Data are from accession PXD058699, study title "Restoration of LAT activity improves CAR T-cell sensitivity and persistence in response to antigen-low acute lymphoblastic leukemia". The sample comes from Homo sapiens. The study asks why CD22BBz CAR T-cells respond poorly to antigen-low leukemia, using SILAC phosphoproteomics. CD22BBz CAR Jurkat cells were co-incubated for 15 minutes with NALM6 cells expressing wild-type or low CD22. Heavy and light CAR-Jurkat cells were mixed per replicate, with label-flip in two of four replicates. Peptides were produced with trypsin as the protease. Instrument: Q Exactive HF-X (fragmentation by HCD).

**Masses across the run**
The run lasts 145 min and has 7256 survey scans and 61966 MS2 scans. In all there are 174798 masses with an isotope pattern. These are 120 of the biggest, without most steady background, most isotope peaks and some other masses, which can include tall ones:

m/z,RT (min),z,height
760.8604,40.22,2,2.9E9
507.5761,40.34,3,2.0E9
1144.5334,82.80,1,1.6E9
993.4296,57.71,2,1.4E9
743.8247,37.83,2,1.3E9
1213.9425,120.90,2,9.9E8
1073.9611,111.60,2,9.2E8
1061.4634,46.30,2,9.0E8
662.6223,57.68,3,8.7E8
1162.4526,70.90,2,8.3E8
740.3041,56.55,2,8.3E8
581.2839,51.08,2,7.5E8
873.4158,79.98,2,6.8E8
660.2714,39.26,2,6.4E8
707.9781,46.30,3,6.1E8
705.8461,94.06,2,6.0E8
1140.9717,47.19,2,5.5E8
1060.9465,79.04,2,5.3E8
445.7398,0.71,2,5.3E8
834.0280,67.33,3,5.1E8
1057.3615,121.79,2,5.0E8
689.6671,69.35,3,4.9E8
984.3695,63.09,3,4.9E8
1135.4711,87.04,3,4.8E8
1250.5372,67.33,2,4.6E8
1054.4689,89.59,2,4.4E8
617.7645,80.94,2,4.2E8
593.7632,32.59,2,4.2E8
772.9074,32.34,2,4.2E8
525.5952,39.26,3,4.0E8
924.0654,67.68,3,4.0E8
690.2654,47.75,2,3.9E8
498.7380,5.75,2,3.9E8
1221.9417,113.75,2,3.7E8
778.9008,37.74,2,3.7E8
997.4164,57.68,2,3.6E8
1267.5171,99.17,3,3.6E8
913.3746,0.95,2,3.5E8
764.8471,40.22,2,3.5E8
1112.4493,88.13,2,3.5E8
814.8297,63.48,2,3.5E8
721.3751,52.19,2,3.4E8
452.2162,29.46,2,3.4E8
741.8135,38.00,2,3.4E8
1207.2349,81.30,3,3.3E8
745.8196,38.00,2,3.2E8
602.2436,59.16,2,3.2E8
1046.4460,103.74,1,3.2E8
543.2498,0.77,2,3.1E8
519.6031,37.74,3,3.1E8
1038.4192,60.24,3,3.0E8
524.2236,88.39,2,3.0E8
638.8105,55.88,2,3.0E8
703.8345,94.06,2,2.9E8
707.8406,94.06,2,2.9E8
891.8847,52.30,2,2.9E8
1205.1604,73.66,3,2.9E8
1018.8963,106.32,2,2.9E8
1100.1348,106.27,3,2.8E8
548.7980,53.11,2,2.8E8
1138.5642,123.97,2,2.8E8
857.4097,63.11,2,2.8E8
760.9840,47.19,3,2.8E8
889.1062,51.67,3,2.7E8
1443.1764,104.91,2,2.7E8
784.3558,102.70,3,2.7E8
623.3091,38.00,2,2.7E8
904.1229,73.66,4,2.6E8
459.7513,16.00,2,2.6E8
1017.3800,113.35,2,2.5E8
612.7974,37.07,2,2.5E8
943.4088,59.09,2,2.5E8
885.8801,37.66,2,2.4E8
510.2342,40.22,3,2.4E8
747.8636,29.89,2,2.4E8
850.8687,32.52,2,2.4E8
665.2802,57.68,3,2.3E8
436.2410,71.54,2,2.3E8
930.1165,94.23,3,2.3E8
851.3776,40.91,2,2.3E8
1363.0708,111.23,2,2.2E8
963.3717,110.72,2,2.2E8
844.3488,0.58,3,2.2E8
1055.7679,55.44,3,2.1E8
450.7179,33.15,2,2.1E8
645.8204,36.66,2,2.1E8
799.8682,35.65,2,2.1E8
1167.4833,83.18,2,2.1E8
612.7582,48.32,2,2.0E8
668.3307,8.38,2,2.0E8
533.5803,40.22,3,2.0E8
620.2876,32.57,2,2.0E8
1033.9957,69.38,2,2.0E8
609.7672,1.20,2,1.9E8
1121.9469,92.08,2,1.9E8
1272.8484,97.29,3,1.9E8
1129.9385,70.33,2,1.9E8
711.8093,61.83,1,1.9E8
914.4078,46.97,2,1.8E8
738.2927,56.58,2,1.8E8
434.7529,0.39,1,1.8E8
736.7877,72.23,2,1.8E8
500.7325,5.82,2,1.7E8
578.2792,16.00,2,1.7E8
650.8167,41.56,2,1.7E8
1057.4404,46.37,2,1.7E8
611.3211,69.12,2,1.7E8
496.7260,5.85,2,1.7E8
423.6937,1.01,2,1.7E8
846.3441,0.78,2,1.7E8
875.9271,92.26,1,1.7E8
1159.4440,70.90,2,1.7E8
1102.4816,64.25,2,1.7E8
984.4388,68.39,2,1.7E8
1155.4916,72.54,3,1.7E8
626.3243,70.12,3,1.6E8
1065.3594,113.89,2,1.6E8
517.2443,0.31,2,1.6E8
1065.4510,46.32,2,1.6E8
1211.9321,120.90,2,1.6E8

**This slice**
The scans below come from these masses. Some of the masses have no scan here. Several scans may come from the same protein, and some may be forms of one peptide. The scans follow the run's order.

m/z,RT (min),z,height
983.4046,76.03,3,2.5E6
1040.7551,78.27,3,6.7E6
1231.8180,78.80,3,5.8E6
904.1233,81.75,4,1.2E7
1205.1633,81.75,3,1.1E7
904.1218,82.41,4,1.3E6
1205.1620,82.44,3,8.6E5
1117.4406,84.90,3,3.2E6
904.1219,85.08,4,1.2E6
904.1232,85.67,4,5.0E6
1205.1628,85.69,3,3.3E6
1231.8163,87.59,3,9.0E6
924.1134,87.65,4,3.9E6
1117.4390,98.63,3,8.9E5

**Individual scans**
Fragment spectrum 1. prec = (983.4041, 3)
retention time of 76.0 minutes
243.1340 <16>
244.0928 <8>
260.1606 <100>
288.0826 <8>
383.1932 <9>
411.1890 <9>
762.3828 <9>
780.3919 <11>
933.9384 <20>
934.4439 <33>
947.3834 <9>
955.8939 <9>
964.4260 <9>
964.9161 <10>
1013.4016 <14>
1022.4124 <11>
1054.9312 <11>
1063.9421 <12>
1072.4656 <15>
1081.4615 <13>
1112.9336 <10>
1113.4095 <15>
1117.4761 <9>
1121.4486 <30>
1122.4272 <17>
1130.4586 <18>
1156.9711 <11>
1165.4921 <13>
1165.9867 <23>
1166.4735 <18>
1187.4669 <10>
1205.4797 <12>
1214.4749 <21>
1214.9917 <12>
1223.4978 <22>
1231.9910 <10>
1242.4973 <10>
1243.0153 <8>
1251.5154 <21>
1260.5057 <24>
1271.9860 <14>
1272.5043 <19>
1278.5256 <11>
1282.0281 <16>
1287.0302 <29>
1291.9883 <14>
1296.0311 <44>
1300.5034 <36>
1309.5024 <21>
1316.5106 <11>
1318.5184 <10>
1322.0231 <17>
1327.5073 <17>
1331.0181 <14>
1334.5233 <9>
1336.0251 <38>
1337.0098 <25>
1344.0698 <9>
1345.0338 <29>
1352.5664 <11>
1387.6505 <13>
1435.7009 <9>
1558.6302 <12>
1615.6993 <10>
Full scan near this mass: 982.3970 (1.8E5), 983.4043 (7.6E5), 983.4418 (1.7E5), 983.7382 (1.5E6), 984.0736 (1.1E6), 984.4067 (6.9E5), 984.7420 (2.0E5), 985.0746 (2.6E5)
Sequences that fit:
* EEGLLTHS[Phospho]EEELEHSQDTDADDGALQ (90%)
* EEGLLT[Phospho]HSEEELEHSQDTDADDGALQ (10%)
Too few site-determining ions to place the modification firmly.
Protein: RNA-binding protein Raly (RALY, Q9UKM9)
Peaks accounted for (best match): {"260.1606": "y(2)", "1296.0311": "b(24)-H3PO4++", "1336.0251": "b(24)-H2O++", "1300.5034": "b(23)-H2O++", "1121.4486": "b(19)-H2O++", "1345.0338": "b(24)++", "1260.5057": "y(22)++", "1165.9867": "b(20)++", "1223.4978": "b(21)++", "1309.5024": "b(23)++", "1251.5154": "y(22)-H2O++", "1214.4749": "b(21)-H2O++", "1272.5043": "b(22)-NH3++", "1130.4586": "b(19)++", "243.1340": "y(2)-NH3", "1271.9860": "b(22)-H2O++", "1013.4016": "b(17)-H2O++", "1081.4615": "b(19)-H3PO4++", "1214.9917": "b(21)-NH3++", "1205.4797": "b(10)", "1063.9421": "b(18)-H2O++", "1558.6302": "b(13)-H2O", "1156.9711": "b(20)-H2O++", "1316.5106": "b(11)-H2O", "780.3919": "b(7)", "1352.5664": "b(25)-H3PO4++", "1022.4124": "b(17)++", "964.9161": "b(16)++", "1231.9910": "b(22)-H3PO4++", "1187.4669": "b(10)-H2O", "1615.6993": "b(14)-H3PO4", "947.3834": "b(8)", "1334.5233": "b(11)", "762.3828": "b(7)-H2O", "411.1890": "b(4)-H2O", "955.8939": "b(16)-H2O++", "244.0928": "internal-QD", "288.0826": "internal-DDG"}

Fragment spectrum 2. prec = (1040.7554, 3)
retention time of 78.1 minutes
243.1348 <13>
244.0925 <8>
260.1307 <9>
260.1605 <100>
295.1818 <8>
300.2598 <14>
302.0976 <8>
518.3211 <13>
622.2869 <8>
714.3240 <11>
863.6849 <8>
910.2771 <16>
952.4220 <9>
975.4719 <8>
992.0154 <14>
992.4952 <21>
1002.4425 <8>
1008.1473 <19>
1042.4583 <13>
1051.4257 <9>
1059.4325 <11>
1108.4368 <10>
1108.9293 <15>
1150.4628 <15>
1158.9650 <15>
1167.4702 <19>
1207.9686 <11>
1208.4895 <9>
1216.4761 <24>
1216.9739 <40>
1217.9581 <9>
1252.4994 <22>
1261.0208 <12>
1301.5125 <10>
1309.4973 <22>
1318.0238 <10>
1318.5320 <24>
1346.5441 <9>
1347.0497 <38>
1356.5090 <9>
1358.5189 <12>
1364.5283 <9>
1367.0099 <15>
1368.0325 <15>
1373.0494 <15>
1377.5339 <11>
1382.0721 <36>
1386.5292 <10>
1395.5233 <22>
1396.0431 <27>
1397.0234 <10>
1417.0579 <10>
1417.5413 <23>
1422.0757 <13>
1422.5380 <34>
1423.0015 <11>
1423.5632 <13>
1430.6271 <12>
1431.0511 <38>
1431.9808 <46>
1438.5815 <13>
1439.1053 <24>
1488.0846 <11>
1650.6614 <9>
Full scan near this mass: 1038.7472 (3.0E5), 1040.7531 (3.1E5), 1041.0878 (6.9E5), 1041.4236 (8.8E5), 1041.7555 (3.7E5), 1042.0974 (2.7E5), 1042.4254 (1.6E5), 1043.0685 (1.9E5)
Compared with scan 1, the neutral mass is about 172.05 Da heavier. Recurring here: scan 1's y(2). Shifted by that mass, divided by the ion's charge: that scan's b(10) to 1377.5339 (b(12) here), b(17)++ to 1108.4368 (b(19)++ here), b(19)++ to 1216.4761 (b(21)++ here), b(21)++ to 1309.4973 (b(23)++ here), b(23)++ to 1395.5233 (b(25)++ here).
Sequences that fit:
* GDEEGLLTHS[Phospho]EEELEHSQDTDADDGALQ (75%)
* GDEEGLLT[Phospho]HSEEELEHSQDTDADDGALQ (10%)
* GDEEGLLTHSEEELEHS[Phospho]QDTDADDGALQ (5%)
Too few site-determining ions to place the modification firmly.
Protein: RNA-binding protein Raly (RALY, Q9UKM9)
Peaks accounted for (best match): {"260.1605": "y(2)", "1216.9739": "b(21)++ 13C", "1431.0511": "b(26)++", "1382.0721": "b(26)-H3PO4++", "1422.5380": "b(26)-NH3++", "1216.4761": "b(21)++", "1318.5320": "b(24)-H3PO4++ 13C", "1395.5233": "b(25)++", "1309.4973": "b(23)++", "1167.4702": "b(21)-H3PO4++", "1108.9293": "b(19)++ 13C", "1158.9650": "b(20)++", "1150.4628": "b(20)-NH3++", "1367.0099": "b(24)++", "243.1348": "y(2)-NH3", "1438.5815": "b(27)-H3PO4++", "1358.5189": "b(24)-NH3++", "714.3240": "b(7)", "1377.5339": "b(12)", "1207.9686": "b(21)-NH3++", "1059.4325": "b(19)-H3PO4++", "1318.0238": "b(24)-H3PO4++", "1108.4368": "b(19)++", "1386.5292": "b(25)-H2O++", "1346.5441": "b(25)-H3PO4++", "952.4220": "b(9)", "244.0925": "internal-QD", "302.0976": "b(3)"}

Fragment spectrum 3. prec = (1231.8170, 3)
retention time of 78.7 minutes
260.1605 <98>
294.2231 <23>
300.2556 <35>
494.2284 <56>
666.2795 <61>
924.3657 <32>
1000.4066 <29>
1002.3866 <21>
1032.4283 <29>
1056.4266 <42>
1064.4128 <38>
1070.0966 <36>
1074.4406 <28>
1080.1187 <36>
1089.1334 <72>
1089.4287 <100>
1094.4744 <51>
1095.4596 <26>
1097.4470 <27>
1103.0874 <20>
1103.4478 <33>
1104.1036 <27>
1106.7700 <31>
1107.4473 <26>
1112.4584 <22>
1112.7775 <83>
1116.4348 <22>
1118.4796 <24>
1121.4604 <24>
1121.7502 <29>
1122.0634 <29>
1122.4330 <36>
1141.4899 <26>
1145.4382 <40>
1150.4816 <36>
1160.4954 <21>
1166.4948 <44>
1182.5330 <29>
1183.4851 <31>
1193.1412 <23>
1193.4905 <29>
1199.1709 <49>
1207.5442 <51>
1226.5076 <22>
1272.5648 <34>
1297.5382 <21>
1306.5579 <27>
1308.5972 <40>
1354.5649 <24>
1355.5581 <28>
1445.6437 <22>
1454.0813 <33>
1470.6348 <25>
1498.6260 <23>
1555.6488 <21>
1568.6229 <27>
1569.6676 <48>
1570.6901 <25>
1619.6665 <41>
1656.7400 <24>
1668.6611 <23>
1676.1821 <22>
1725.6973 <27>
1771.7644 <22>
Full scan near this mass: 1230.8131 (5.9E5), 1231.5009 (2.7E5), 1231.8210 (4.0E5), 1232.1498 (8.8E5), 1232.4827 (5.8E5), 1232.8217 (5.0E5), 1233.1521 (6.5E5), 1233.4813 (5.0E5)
Sequences that fit:
* TR[Label:13C(6)]DDGDEEGLLTHS[Phospho]EEELEHSQDT[Phospho]DADDGALQ (65%)
* TR[Label:13C(6)]DDGDEEGLLTHS[Phospho]EEELEHS[Phospho]QDTDADDGALQ (20%)
Too few site-determining ions to place the modification firmly.
Protein: RNA-binding protein Raly (RALY, Q9UKM9)
Peaks accounted for (best match): {"260.1605": "y(2)", "666.2795": "b(6)", "494.2284": "b(4)", "1094.4744": "b(10)", "1207.5442": "b(11)", "1199.1709": "p-H3PO4+++", "1308.5972": "b(12)", "1454.0813": "b(25)-H3PO4++", "924.3657": "b(8)", "1000.4066": "b(17)++", "1355.5581": "y(13)-H3PO4 13C", "1725.6973": "y(16)-H3PO4", "1121.4604": "b(19)++", "1354.5649": "y(13)-H3PO4", "1668.6611": "b(30)-H3PO4++", "1112.4584": "b(19)-H2O++", "1445.6437": "b(13)", "1297.5382": "b(22)++", "1002.3866": "y(10)-H3PO4"}

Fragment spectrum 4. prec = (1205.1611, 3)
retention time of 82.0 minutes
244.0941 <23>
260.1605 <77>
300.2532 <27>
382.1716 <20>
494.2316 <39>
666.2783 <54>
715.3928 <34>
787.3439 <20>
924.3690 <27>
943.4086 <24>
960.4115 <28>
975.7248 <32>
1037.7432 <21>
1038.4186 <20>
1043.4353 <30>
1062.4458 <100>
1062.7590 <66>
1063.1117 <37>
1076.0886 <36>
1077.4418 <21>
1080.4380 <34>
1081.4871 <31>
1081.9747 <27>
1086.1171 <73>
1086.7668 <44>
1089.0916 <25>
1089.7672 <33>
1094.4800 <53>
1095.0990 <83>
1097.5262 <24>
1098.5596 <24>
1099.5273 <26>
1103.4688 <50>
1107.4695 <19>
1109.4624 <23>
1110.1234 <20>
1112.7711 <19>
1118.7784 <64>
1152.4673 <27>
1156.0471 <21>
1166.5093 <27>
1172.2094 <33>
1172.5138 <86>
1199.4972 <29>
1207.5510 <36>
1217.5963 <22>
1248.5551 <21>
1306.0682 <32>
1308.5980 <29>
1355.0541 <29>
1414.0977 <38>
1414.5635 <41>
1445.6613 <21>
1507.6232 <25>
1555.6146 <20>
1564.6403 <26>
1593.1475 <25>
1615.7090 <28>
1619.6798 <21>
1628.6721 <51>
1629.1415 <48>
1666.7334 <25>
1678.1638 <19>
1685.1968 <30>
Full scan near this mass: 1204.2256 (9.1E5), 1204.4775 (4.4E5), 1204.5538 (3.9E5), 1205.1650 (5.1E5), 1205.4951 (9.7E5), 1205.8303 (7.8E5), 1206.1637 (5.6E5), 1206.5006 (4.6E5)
Compared with scan 1, the neutral mass is about 665.27 Da heavier. Recurring here: that scan's y(2). Moved by the same mass, divided by the ion's charge: scan 1's b(7) to 1445.6613 (b(13) here), b(17)++ to 1355.0541 (b(23)++ here).
Sequences that fit:
* TR[Label:13C(6)]DDGDEEGLLTHSEEELEHS[Phospho]QDTDADDGALQ (95%)
Protein: RNA-binding protein Raly (RALY, Q9UKM9)
Peaks accounted for: {"1172.5138": "p-H3PO4+++", "260.1605": "y(2)", "666.2783": "b(6)", "1094.4800": "b(10)", "1628.6721": "b(30)-H3PO4++", "494.2316": "b(4)", "1414.0977": "b(25)-H3PO4++", "1207.5510": "b(11)", "1306.0682": "b(23)-H3PO4++", "1081.4871": "b(19)++", "1685.1968": "b(31)-H3PO4++", "1355.0541": "b(23)++", "1199.4972": "p-NH3+++", "1308.5980": "b(12)", "960.4115": "b(17)++", "924.3690": "b(8)", "1564.6403": "b(28)-H3PO4++", "1593.1475": "b(29)-H3PO4++", "244.0941": "internal-DGA", "1248.5551": "b(22)-H3PO4++", "1077.4418": "b(10)-NH3", "1445.6613": "b(13)"}

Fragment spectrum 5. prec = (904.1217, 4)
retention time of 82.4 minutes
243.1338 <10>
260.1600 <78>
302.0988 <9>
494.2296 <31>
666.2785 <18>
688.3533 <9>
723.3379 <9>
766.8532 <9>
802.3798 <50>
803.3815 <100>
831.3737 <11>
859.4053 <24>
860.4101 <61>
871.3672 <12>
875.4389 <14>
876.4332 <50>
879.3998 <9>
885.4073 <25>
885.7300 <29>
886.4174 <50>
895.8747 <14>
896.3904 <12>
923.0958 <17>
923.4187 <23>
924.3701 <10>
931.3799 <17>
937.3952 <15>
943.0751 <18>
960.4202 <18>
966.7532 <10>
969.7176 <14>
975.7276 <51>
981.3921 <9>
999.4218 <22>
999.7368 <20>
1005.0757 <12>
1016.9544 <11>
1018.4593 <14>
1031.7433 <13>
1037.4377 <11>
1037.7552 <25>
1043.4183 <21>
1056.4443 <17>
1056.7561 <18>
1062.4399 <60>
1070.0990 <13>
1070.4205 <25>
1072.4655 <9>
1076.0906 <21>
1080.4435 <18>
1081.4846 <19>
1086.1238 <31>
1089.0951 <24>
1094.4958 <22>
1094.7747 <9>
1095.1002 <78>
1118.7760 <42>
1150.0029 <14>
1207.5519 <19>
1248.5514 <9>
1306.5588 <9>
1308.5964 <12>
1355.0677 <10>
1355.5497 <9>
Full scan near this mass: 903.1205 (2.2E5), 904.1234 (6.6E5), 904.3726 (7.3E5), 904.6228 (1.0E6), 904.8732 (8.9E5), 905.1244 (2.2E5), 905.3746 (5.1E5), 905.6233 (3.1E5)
The same neutral mass as scan 4, at another charge and at about the same time. Recurring here: that scan's b(6), b(8), b(11), b(12), b(17)++, b(19)++, b(23)++ and y(2).
Sequences that fit:
* TR[Label:13C(6)]DDGDEEGLLTHSEEELEHS[Phospho]QDTDADDGALQ (85%)
* TR[Label:13C(6)]DDGDEEGLLTHSEEELEHSQDT[Phospho]DADDGALQ (15%)
Too few site-determining ions to place the modification firmly.
Protein: RNA-binding protein Raly (RALY, Q9UKM9)
Peaks accounted for (best match): {"260.1600": "y(2)", "1095.1002": "b(29)+++", "975.7276": "b(25)+++", "1118.7760": "b(30)+++", "494.2296": "b(4)", "1037.7552": "b(27)+++", "999.4218": "b(26)+++", "1076.0906": "b(28)+++", "1081.4846": "b(19)++", "1207.5519": "b(11)", "666.2785": "b(6)", "960.4202": "b(17)++", "937.3952": "b(24)+++", "1150.0029": "b(20)++", "895.8747": "b(16)++", "1308.5964": "b(12)", "831.3737": "b(15)++", "1016.9544": "b(18)++", "243.1338": "y(2)-NH3", "924.3701": "b(8)", "1355.0677": "b(23)++", "723.3379": "b(13)++", "981.3921": "b(9)", "302.0988": "internal-GDE", "766.8532": "b(14)++", "1248.5514": "b(22)-H3PO4++", "1072.4655": "b(19)-H2O++"}

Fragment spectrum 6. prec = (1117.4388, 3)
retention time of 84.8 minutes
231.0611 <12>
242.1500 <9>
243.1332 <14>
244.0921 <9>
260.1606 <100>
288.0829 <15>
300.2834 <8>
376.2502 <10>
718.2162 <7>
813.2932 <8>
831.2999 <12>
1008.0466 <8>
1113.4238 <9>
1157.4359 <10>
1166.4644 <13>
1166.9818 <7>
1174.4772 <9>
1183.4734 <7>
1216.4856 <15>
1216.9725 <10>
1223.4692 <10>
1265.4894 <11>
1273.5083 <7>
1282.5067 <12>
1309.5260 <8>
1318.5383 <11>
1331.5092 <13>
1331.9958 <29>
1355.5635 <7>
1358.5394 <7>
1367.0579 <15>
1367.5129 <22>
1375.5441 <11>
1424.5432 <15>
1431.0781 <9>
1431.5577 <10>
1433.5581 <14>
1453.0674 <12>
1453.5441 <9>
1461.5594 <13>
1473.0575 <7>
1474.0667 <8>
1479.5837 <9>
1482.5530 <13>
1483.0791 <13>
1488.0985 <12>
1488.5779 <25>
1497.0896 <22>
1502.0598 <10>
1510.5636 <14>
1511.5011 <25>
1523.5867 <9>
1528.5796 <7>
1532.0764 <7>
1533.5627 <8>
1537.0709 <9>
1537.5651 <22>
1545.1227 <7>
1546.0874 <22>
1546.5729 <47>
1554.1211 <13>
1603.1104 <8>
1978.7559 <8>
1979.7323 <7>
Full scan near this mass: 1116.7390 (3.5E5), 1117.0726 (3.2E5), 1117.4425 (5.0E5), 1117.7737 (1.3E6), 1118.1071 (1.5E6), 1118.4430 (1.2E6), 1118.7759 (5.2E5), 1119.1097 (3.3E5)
Sequences that fit:
* DDGDEEGLLTHS[Phospho]EEELEHSQDTDADDGALQ (45%)
* DDGDEEGLLT[Phospho]HSEEELEHSQDTDADDGALQ (25%)
* DDGDEEGLLTHSEEELEHS[Phospho]QDTDADDGALQ (20%)
Too few site-determining ions to place the modification firmly.
Protein: RNA-binding protein Raly (RALY, Q9UKM9)
Peaks accounted for (best match): {"260.1606": "y(2)", "1537.5651": "b(28)-NH3++", "1546.0874": "b(28)++", "1497.0896": "b(28)-H3PO4++", "1424.5432": "b(25)++", "288.0829": "b(3)", "243.1332": "y(2)-NH3", "1510.5636": "b(27)++", "1461.5594": "b(27)-H3PO4++", "1331.5092": "b(23)++", "831.2999": "b(8)", "231.0611": "b(2)", "1282.5067": "b(23)-H3PO4++", "1375.5441": "b(25)-H3PO4++", "1265.4894": "b(22)-NH3++", "1223.4692": "b(21)++", "1502.0598": "b(27)-NH3++", "1157.4359": "b(20)-NH3++", "1174.4772": "b(21)-H3PO4++", "242.1500": "y(2)-H2O", "1537.0709": "b(28)-H2O++", "1523.5867": "y(27)-NH3++", "244.0921": "internal-QD", "813.2932": "b(8)-H2O", "1978.7559": "b(17)", "718.2162": "b(7)", "1473.0575": "b(26)-H2O++"}

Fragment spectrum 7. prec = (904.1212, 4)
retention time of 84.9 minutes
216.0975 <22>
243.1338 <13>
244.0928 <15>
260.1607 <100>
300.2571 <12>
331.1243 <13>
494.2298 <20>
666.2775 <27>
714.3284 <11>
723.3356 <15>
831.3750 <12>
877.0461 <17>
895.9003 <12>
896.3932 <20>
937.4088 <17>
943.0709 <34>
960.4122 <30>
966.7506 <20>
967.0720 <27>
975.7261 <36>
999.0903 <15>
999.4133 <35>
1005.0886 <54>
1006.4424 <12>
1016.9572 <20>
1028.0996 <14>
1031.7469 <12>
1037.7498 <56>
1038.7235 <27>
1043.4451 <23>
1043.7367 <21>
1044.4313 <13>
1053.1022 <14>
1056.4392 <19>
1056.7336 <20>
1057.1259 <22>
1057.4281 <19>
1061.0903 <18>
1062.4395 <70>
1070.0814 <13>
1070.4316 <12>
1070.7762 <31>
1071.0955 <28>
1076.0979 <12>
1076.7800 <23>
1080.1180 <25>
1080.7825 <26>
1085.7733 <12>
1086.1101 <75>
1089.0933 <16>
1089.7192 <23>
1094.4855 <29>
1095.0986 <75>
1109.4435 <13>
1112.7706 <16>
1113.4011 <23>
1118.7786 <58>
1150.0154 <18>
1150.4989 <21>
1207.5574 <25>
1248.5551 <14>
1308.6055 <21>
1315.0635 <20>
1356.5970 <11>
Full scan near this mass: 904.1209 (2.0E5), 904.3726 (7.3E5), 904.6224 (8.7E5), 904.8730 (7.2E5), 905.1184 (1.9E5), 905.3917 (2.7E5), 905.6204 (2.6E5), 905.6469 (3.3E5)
The same precursor as scan 5, but 3 min later. Shared peaks include scan 5's b(20)++, b(25)+++, b(26)+++, b(27)+++, b(28)+++, b(29)+++, b(30)+++ and y(2).
Sequences that fit:
* TR[Label:13C(6)]DDGDEEGLLTHSEEELEHS[Phospho]QDTDADDGALQ (55%)
* TR[Label:13C(6)]DDGDEEGLLTHSEEELEHSQDT[Phospho]DADDGALQ (40%)
Too few site-determining ions to place the modification firmly.
Protein: RNA-binding protein Raly (RALY, Q9UKM9)
Peaks accounted for (best match): {"260.1607": "y(2)", "1095.0986": "b(29)+++", "1118.7786": "b(30)+++", "1037.7498": "b(27)+++", "975.7261": "b(25)+++", "999.4133": "b(26)+++", "960.4122": "b(17)++", "1094.4855": "b(10)", "666.2775": "b(6)", "1207.5574": "b(11)", "216.0975": "internal-QD-CO", "1308.6055": "b(12)", "1016.9572": "b(18)++", "494.2298": "b(4)", "1150.0154": "b(20)++", "244.0928": "internal-QD", "723.3356": "b(13)++", "1248.5551": "b(22)-H3PO4++", "243.1338": "y(2)-NH3", "1076.0979": "b(28)+++", "895.9003": "b(16)++", "831.3750": "b(15)++", "1356.5970": "b(24)-H3PO4++", "714.3284": "b(13)-H2O++"}

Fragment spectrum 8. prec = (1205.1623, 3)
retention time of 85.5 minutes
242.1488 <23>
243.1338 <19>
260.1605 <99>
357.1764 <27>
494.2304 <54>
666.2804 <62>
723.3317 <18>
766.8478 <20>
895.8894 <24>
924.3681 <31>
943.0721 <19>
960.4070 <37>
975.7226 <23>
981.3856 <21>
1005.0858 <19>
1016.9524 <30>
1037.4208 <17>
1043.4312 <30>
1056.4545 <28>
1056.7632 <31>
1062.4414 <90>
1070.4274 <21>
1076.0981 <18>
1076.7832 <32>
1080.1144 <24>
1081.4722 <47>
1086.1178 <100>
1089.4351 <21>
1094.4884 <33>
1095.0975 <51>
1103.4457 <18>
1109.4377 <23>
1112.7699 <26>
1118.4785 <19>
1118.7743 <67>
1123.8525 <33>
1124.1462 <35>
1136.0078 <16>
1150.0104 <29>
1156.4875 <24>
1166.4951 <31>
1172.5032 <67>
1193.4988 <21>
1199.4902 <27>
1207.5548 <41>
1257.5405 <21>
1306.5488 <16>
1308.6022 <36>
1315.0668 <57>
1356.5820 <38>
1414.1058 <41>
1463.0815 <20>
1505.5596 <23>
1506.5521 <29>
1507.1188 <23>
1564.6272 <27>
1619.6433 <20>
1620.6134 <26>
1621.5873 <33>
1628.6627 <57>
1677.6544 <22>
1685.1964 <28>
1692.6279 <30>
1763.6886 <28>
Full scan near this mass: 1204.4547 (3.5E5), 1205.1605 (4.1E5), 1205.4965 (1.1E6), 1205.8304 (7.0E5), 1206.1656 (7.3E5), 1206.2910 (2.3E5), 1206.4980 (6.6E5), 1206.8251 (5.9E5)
Same precursor as scan 4, but 4 min later. A modification may sit on another residue here, which would move the fragments between the two sites. Shared peaks include that scan's b(4), b(6), b(8), b(11), b(12), b(17)++, b(19)++ and y(2).
Sequences that fit:
* TR[Label:13C(6)]DDGDEEGLLTHSEEELEHSQDT[Phospho]DADDGALQ (90%)
* TR[Label:13C(6)]DDGDEEGLLTHSEEELEHS[Phospho]QDTDADDGALQ (5%)
Too few site-determining ions to place the modification firmly.
Protein: RNA-binding protein Raly (RALY, Q9UKM9)
Peaks accounted for (best match): {"260.1605": "y(2)", "1172.5032": "p-H3PO4+++", "666.2804": "b(6)", "1315.0668": "b(23)++", "1628.6627": "b(30)-H3PO4++", "494.2304": "b(4)", "1081.4722": "b(19)++", "1207.5548": "b(11)", "1414.1058": "b(25)-H3PO4++", "1356.5820": "b(24)-H3PO4++", "960.4070": "b(17)++", "1308.6022": "b(12)", "924.3681": "b(8)", "1016.9524": "b(18)++", "1150.0104": "b(20)++", "1685.1964": "b(31)-H3PO4++", "1199.4902": "p-NH3+++", "357.1764": "internal-DGAL", "1564.6272": "b(28)-H3PO4++", "895.8894": "b(16)++", "1507.1188": "b(27)-H3PO4++", "242.1488": "y(2)-H2O", "1677.6544": "b(30)++", "981.3856": "b(9)", "1257.5405": "b(22)++", "766.8478": "b(14)++", "1463.0815": "b(25)++", "243.1338": "y(2)-NH3", "723.3317": "b(13)++", "1306.5488": "b(23)-NH3++"}

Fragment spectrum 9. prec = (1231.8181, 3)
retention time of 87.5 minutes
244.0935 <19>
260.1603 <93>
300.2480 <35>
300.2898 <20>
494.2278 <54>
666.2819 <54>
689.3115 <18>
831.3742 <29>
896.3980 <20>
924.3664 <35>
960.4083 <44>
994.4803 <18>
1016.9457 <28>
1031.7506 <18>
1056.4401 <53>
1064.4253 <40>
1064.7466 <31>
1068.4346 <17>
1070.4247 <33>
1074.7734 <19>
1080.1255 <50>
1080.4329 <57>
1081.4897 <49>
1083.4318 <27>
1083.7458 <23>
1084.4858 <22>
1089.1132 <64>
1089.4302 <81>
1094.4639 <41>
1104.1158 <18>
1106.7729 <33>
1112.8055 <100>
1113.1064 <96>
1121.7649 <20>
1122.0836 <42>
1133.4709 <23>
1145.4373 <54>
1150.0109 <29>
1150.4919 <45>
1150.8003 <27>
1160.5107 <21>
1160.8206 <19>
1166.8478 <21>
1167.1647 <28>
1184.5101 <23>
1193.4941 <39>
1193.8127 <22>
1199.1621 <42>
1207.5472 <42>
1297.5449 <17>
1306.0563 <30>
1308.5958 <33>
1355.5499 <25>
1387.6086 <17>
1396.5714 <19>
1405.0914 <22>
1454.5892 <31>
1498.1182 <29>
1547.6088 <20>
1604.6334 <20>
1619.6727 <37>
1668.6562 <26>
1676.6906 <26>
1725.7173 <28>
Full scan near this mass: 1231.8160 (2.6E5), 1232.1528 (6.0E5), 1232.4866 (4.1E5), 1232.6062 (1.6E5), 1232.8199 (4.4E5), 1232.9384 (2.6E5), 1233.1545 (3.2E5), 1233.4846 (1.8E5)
Relative to scan 8, this peptide measures about 79.97 Da heavier. Recurring here: that scan's b(8), b(11), b(12), b(17)++, b(18)++, b(19)++, b(20)++ and y(2). Shifted by that mass, divided by the ion's charge: that scan's b(22)++ to 1297.5449.
Sequences that fit:
* TR[Label:13C(6)]DDGDEEGLLTHSEEELEHS[Phospho]QDT[Phospho]DADDGALQ (99%)
Protein: RNA-binding protein Raly (RALY, Q9UKM9)
Peaks accounted for: {"260.1603": "y(2)", "666.2819": "b(6)", "494.2278": "b(4)", "1081.4897": "b(19)++", "960.4083": "b(17)++", "1199.1621": "p-H3PO4+++", "1207.5472": "b(11)", "1094.4639": "b(10)", "924.3664": "b(8)", "1308.5958": "b(12)", "1306.0563": "b(23)-H3PO4++", "831.3742": "b(15)++", "1150.0109": "b(20)++", "1016.9457": "b(18)++", "1668.6562": "b(30)-H3PO4++", "1184.5101": "b(21)-H3PO4++", "1604.6334": "b(28)-H3PO4++", "1396.5714": "b(24)-H3PO4++", "244.0935": "internal-DGA", "689.3115": "y(7)", "1297.5449": "b(22)++"}

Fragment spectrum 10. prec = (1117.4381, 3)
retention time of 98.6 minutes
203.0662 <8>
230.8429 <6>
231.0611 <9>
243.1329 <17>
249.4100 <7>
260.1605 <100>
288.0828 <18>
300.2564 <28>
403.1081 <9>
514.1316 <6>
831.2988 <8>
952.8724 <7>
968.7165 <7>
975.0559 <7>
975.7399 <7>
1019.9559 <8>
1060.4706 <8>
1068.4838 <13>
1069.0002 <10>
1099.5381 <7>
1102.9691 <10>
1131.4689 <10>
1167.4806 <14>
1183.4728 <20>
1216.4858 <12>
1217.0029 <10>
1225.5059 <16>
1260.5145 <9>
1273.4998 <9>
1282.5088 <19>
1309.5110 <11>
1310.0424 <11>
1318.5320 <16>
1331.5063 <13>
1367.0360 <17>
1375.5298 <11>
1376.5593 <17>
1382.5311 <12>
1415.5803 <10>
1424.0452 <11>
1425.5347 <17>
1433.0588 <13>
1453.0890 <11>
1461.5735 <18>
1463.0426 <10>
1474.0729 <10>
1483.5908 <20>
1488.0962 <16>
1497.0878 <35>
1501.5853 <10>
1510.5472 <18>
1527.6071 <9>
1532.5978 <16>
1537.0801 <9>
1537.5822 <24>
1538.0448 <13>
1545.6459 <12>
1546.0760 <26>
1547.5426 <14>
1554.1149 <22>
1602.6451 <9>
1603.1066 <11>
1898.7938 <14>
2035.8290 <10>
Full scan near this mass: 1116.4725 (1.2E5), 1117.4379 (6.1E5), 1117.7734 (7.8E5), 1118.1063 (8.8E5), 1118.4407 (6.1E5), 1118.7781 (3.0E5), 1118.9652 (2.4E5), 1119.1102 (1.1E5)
Relative to scan 1, this peptide measures about 402.10 Da heavier. Shared peaks include scan 1's y(2) and y(22)++. Moved by the same mass, divided by the ion's charge: that scan's b(19)++ to 1331.5063 (b(23)++ here), b(20)++ to 1367.0360 (b(24)++ here), b(23)++ to 1510.5472 (b(27)++ here), b(24)++ to 1546.0760 (b(28)++ here).
Sequences that fit:
* DDGDEEGLLTHSEEELEHSQDT[Phospho]DADDGALQ (55%)
* DDGDEEGLLTHSEEELEHS[Phospho]QDTDADDGALQ (40%)
Too few site-determining ions to place the modification firmly.
Protein: RNA-binding protein Raly (RALY, Q9UKM9)
Peaks accounted for (best match): {"260.1605": "y(2)", "1497.0878": "b(28)-H3PO4++", "1546.0760": "b(28)++", "1537.5822": "b(28)-NH3++", "1483.5908": "y(14)-H3PO4", "1183.4728": "b(21)++", "1282.5088": "b(23)-H3PO4++", "1510.5472": "b(27)++", "1461.5735": "b(27)-H3PO4++", "288.0828": "b(3)", "243.1329": "y(2)-NH3", "1367.0360": "b(24)++", "1898.7938": "b(17)", "1433.0588": "b(26)-H3PO4++", "1331.5063": "b(23)++", "1375.5298": "b(25)-H3PO4++", "2035.8290": "b(18)", "231.0611": "b(2)", "1527.6071": "b(14)", "403.1081": "b(4)", "1260.5145": "y(22)++", "1537.0801": "b(28)-H2O++", "1602.6451": "b(29)++", "203.0662": "a(2)", "831.2988": "b(8)", "514.1316": "b(5)-H2O"}

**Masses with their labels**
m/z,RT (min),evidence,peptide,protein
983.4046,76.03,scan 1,EEGLLTHS[Phospho]EEELEHSQDTDADDGALQ (site uncertain),RALY
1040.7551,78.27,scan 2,GDEEGLLTHS[Phospho]EEELEHSQDTDADDGALQ (site uncertain),RALY
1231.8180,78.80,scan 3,TR[Label:13C(6)]DDGDEEGLLTHS[Phospho]EEELEHSQDT[Phospho]DADDGALQ (site uncertain),RALY
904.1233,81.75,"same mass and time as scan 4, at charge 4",TR[Label:13C(6)]DDGDEEGLLTHSEEELEHS[Phospho]QDTDADDGALQ,RALY
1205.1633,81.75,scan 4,TR[Label:13C(6)]DDGDEEGLLTHSEEELEHS[Phospho]QDTDADDGALQ,RALY
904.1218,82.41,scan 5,TR[Label:13C(6)]DDGDEEGLLTHSEEELEHS[Phospho]QDTDADDGALQ (site uncertain),RALY
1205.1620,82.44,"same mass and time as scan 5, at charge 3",TR[Label:13C(6)]DDGDEEGLLTHSEEELEHS[Phospho]QDTDADDGALQ (site uncertain),RALY
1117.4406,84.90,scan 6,DDGDEEGLLTHS[Phospho]EEELEHSQDTDADDGALQ (site uncertain),RALY
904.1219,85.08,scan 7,TR[Label:13C(6)]DDGDEEGLLTHSEEELEHS[Phospho]QDTDADDGALQ (site uncertain),RALY
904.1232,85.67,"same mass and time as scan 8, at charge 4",TR[Label:13C(6)]DDGDEEGLLTHSEEELEHSQDT[Phospho]DADDGALQ (site uncertain),RALY
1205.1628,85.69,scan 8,TR[Label:13C(6)]DDGDEEGLLTHSEEELEHSQDT[Phospho]DADDGALQ (site uncertain),RALY
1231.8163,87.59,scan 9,TR[Label:13C(6)]DDGDEEGLLTHSEEELEHS[Phospho]QDT[Phospho]DADDGALQ,RALY
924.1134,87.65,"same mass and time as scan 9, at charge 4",TR[Label:13C(6)]DDGDEEGLLTHSEEELEHS[Phospho]QDT[Phospho]DADDGALQ,RALY
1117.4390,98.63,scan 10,DDGDEEGLLTHSEEELEHSQDT[Phospho]DADDGALQ (site uncertain),RALY

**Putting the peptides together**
- Scans 1, 2, 3, 4, 5, 6, 7, 8, 9 and 10: 4 peptides of RNA-binding protein Raly (RALY, Q9UKM9). These scans cover residues 275-306 of its 306 residues.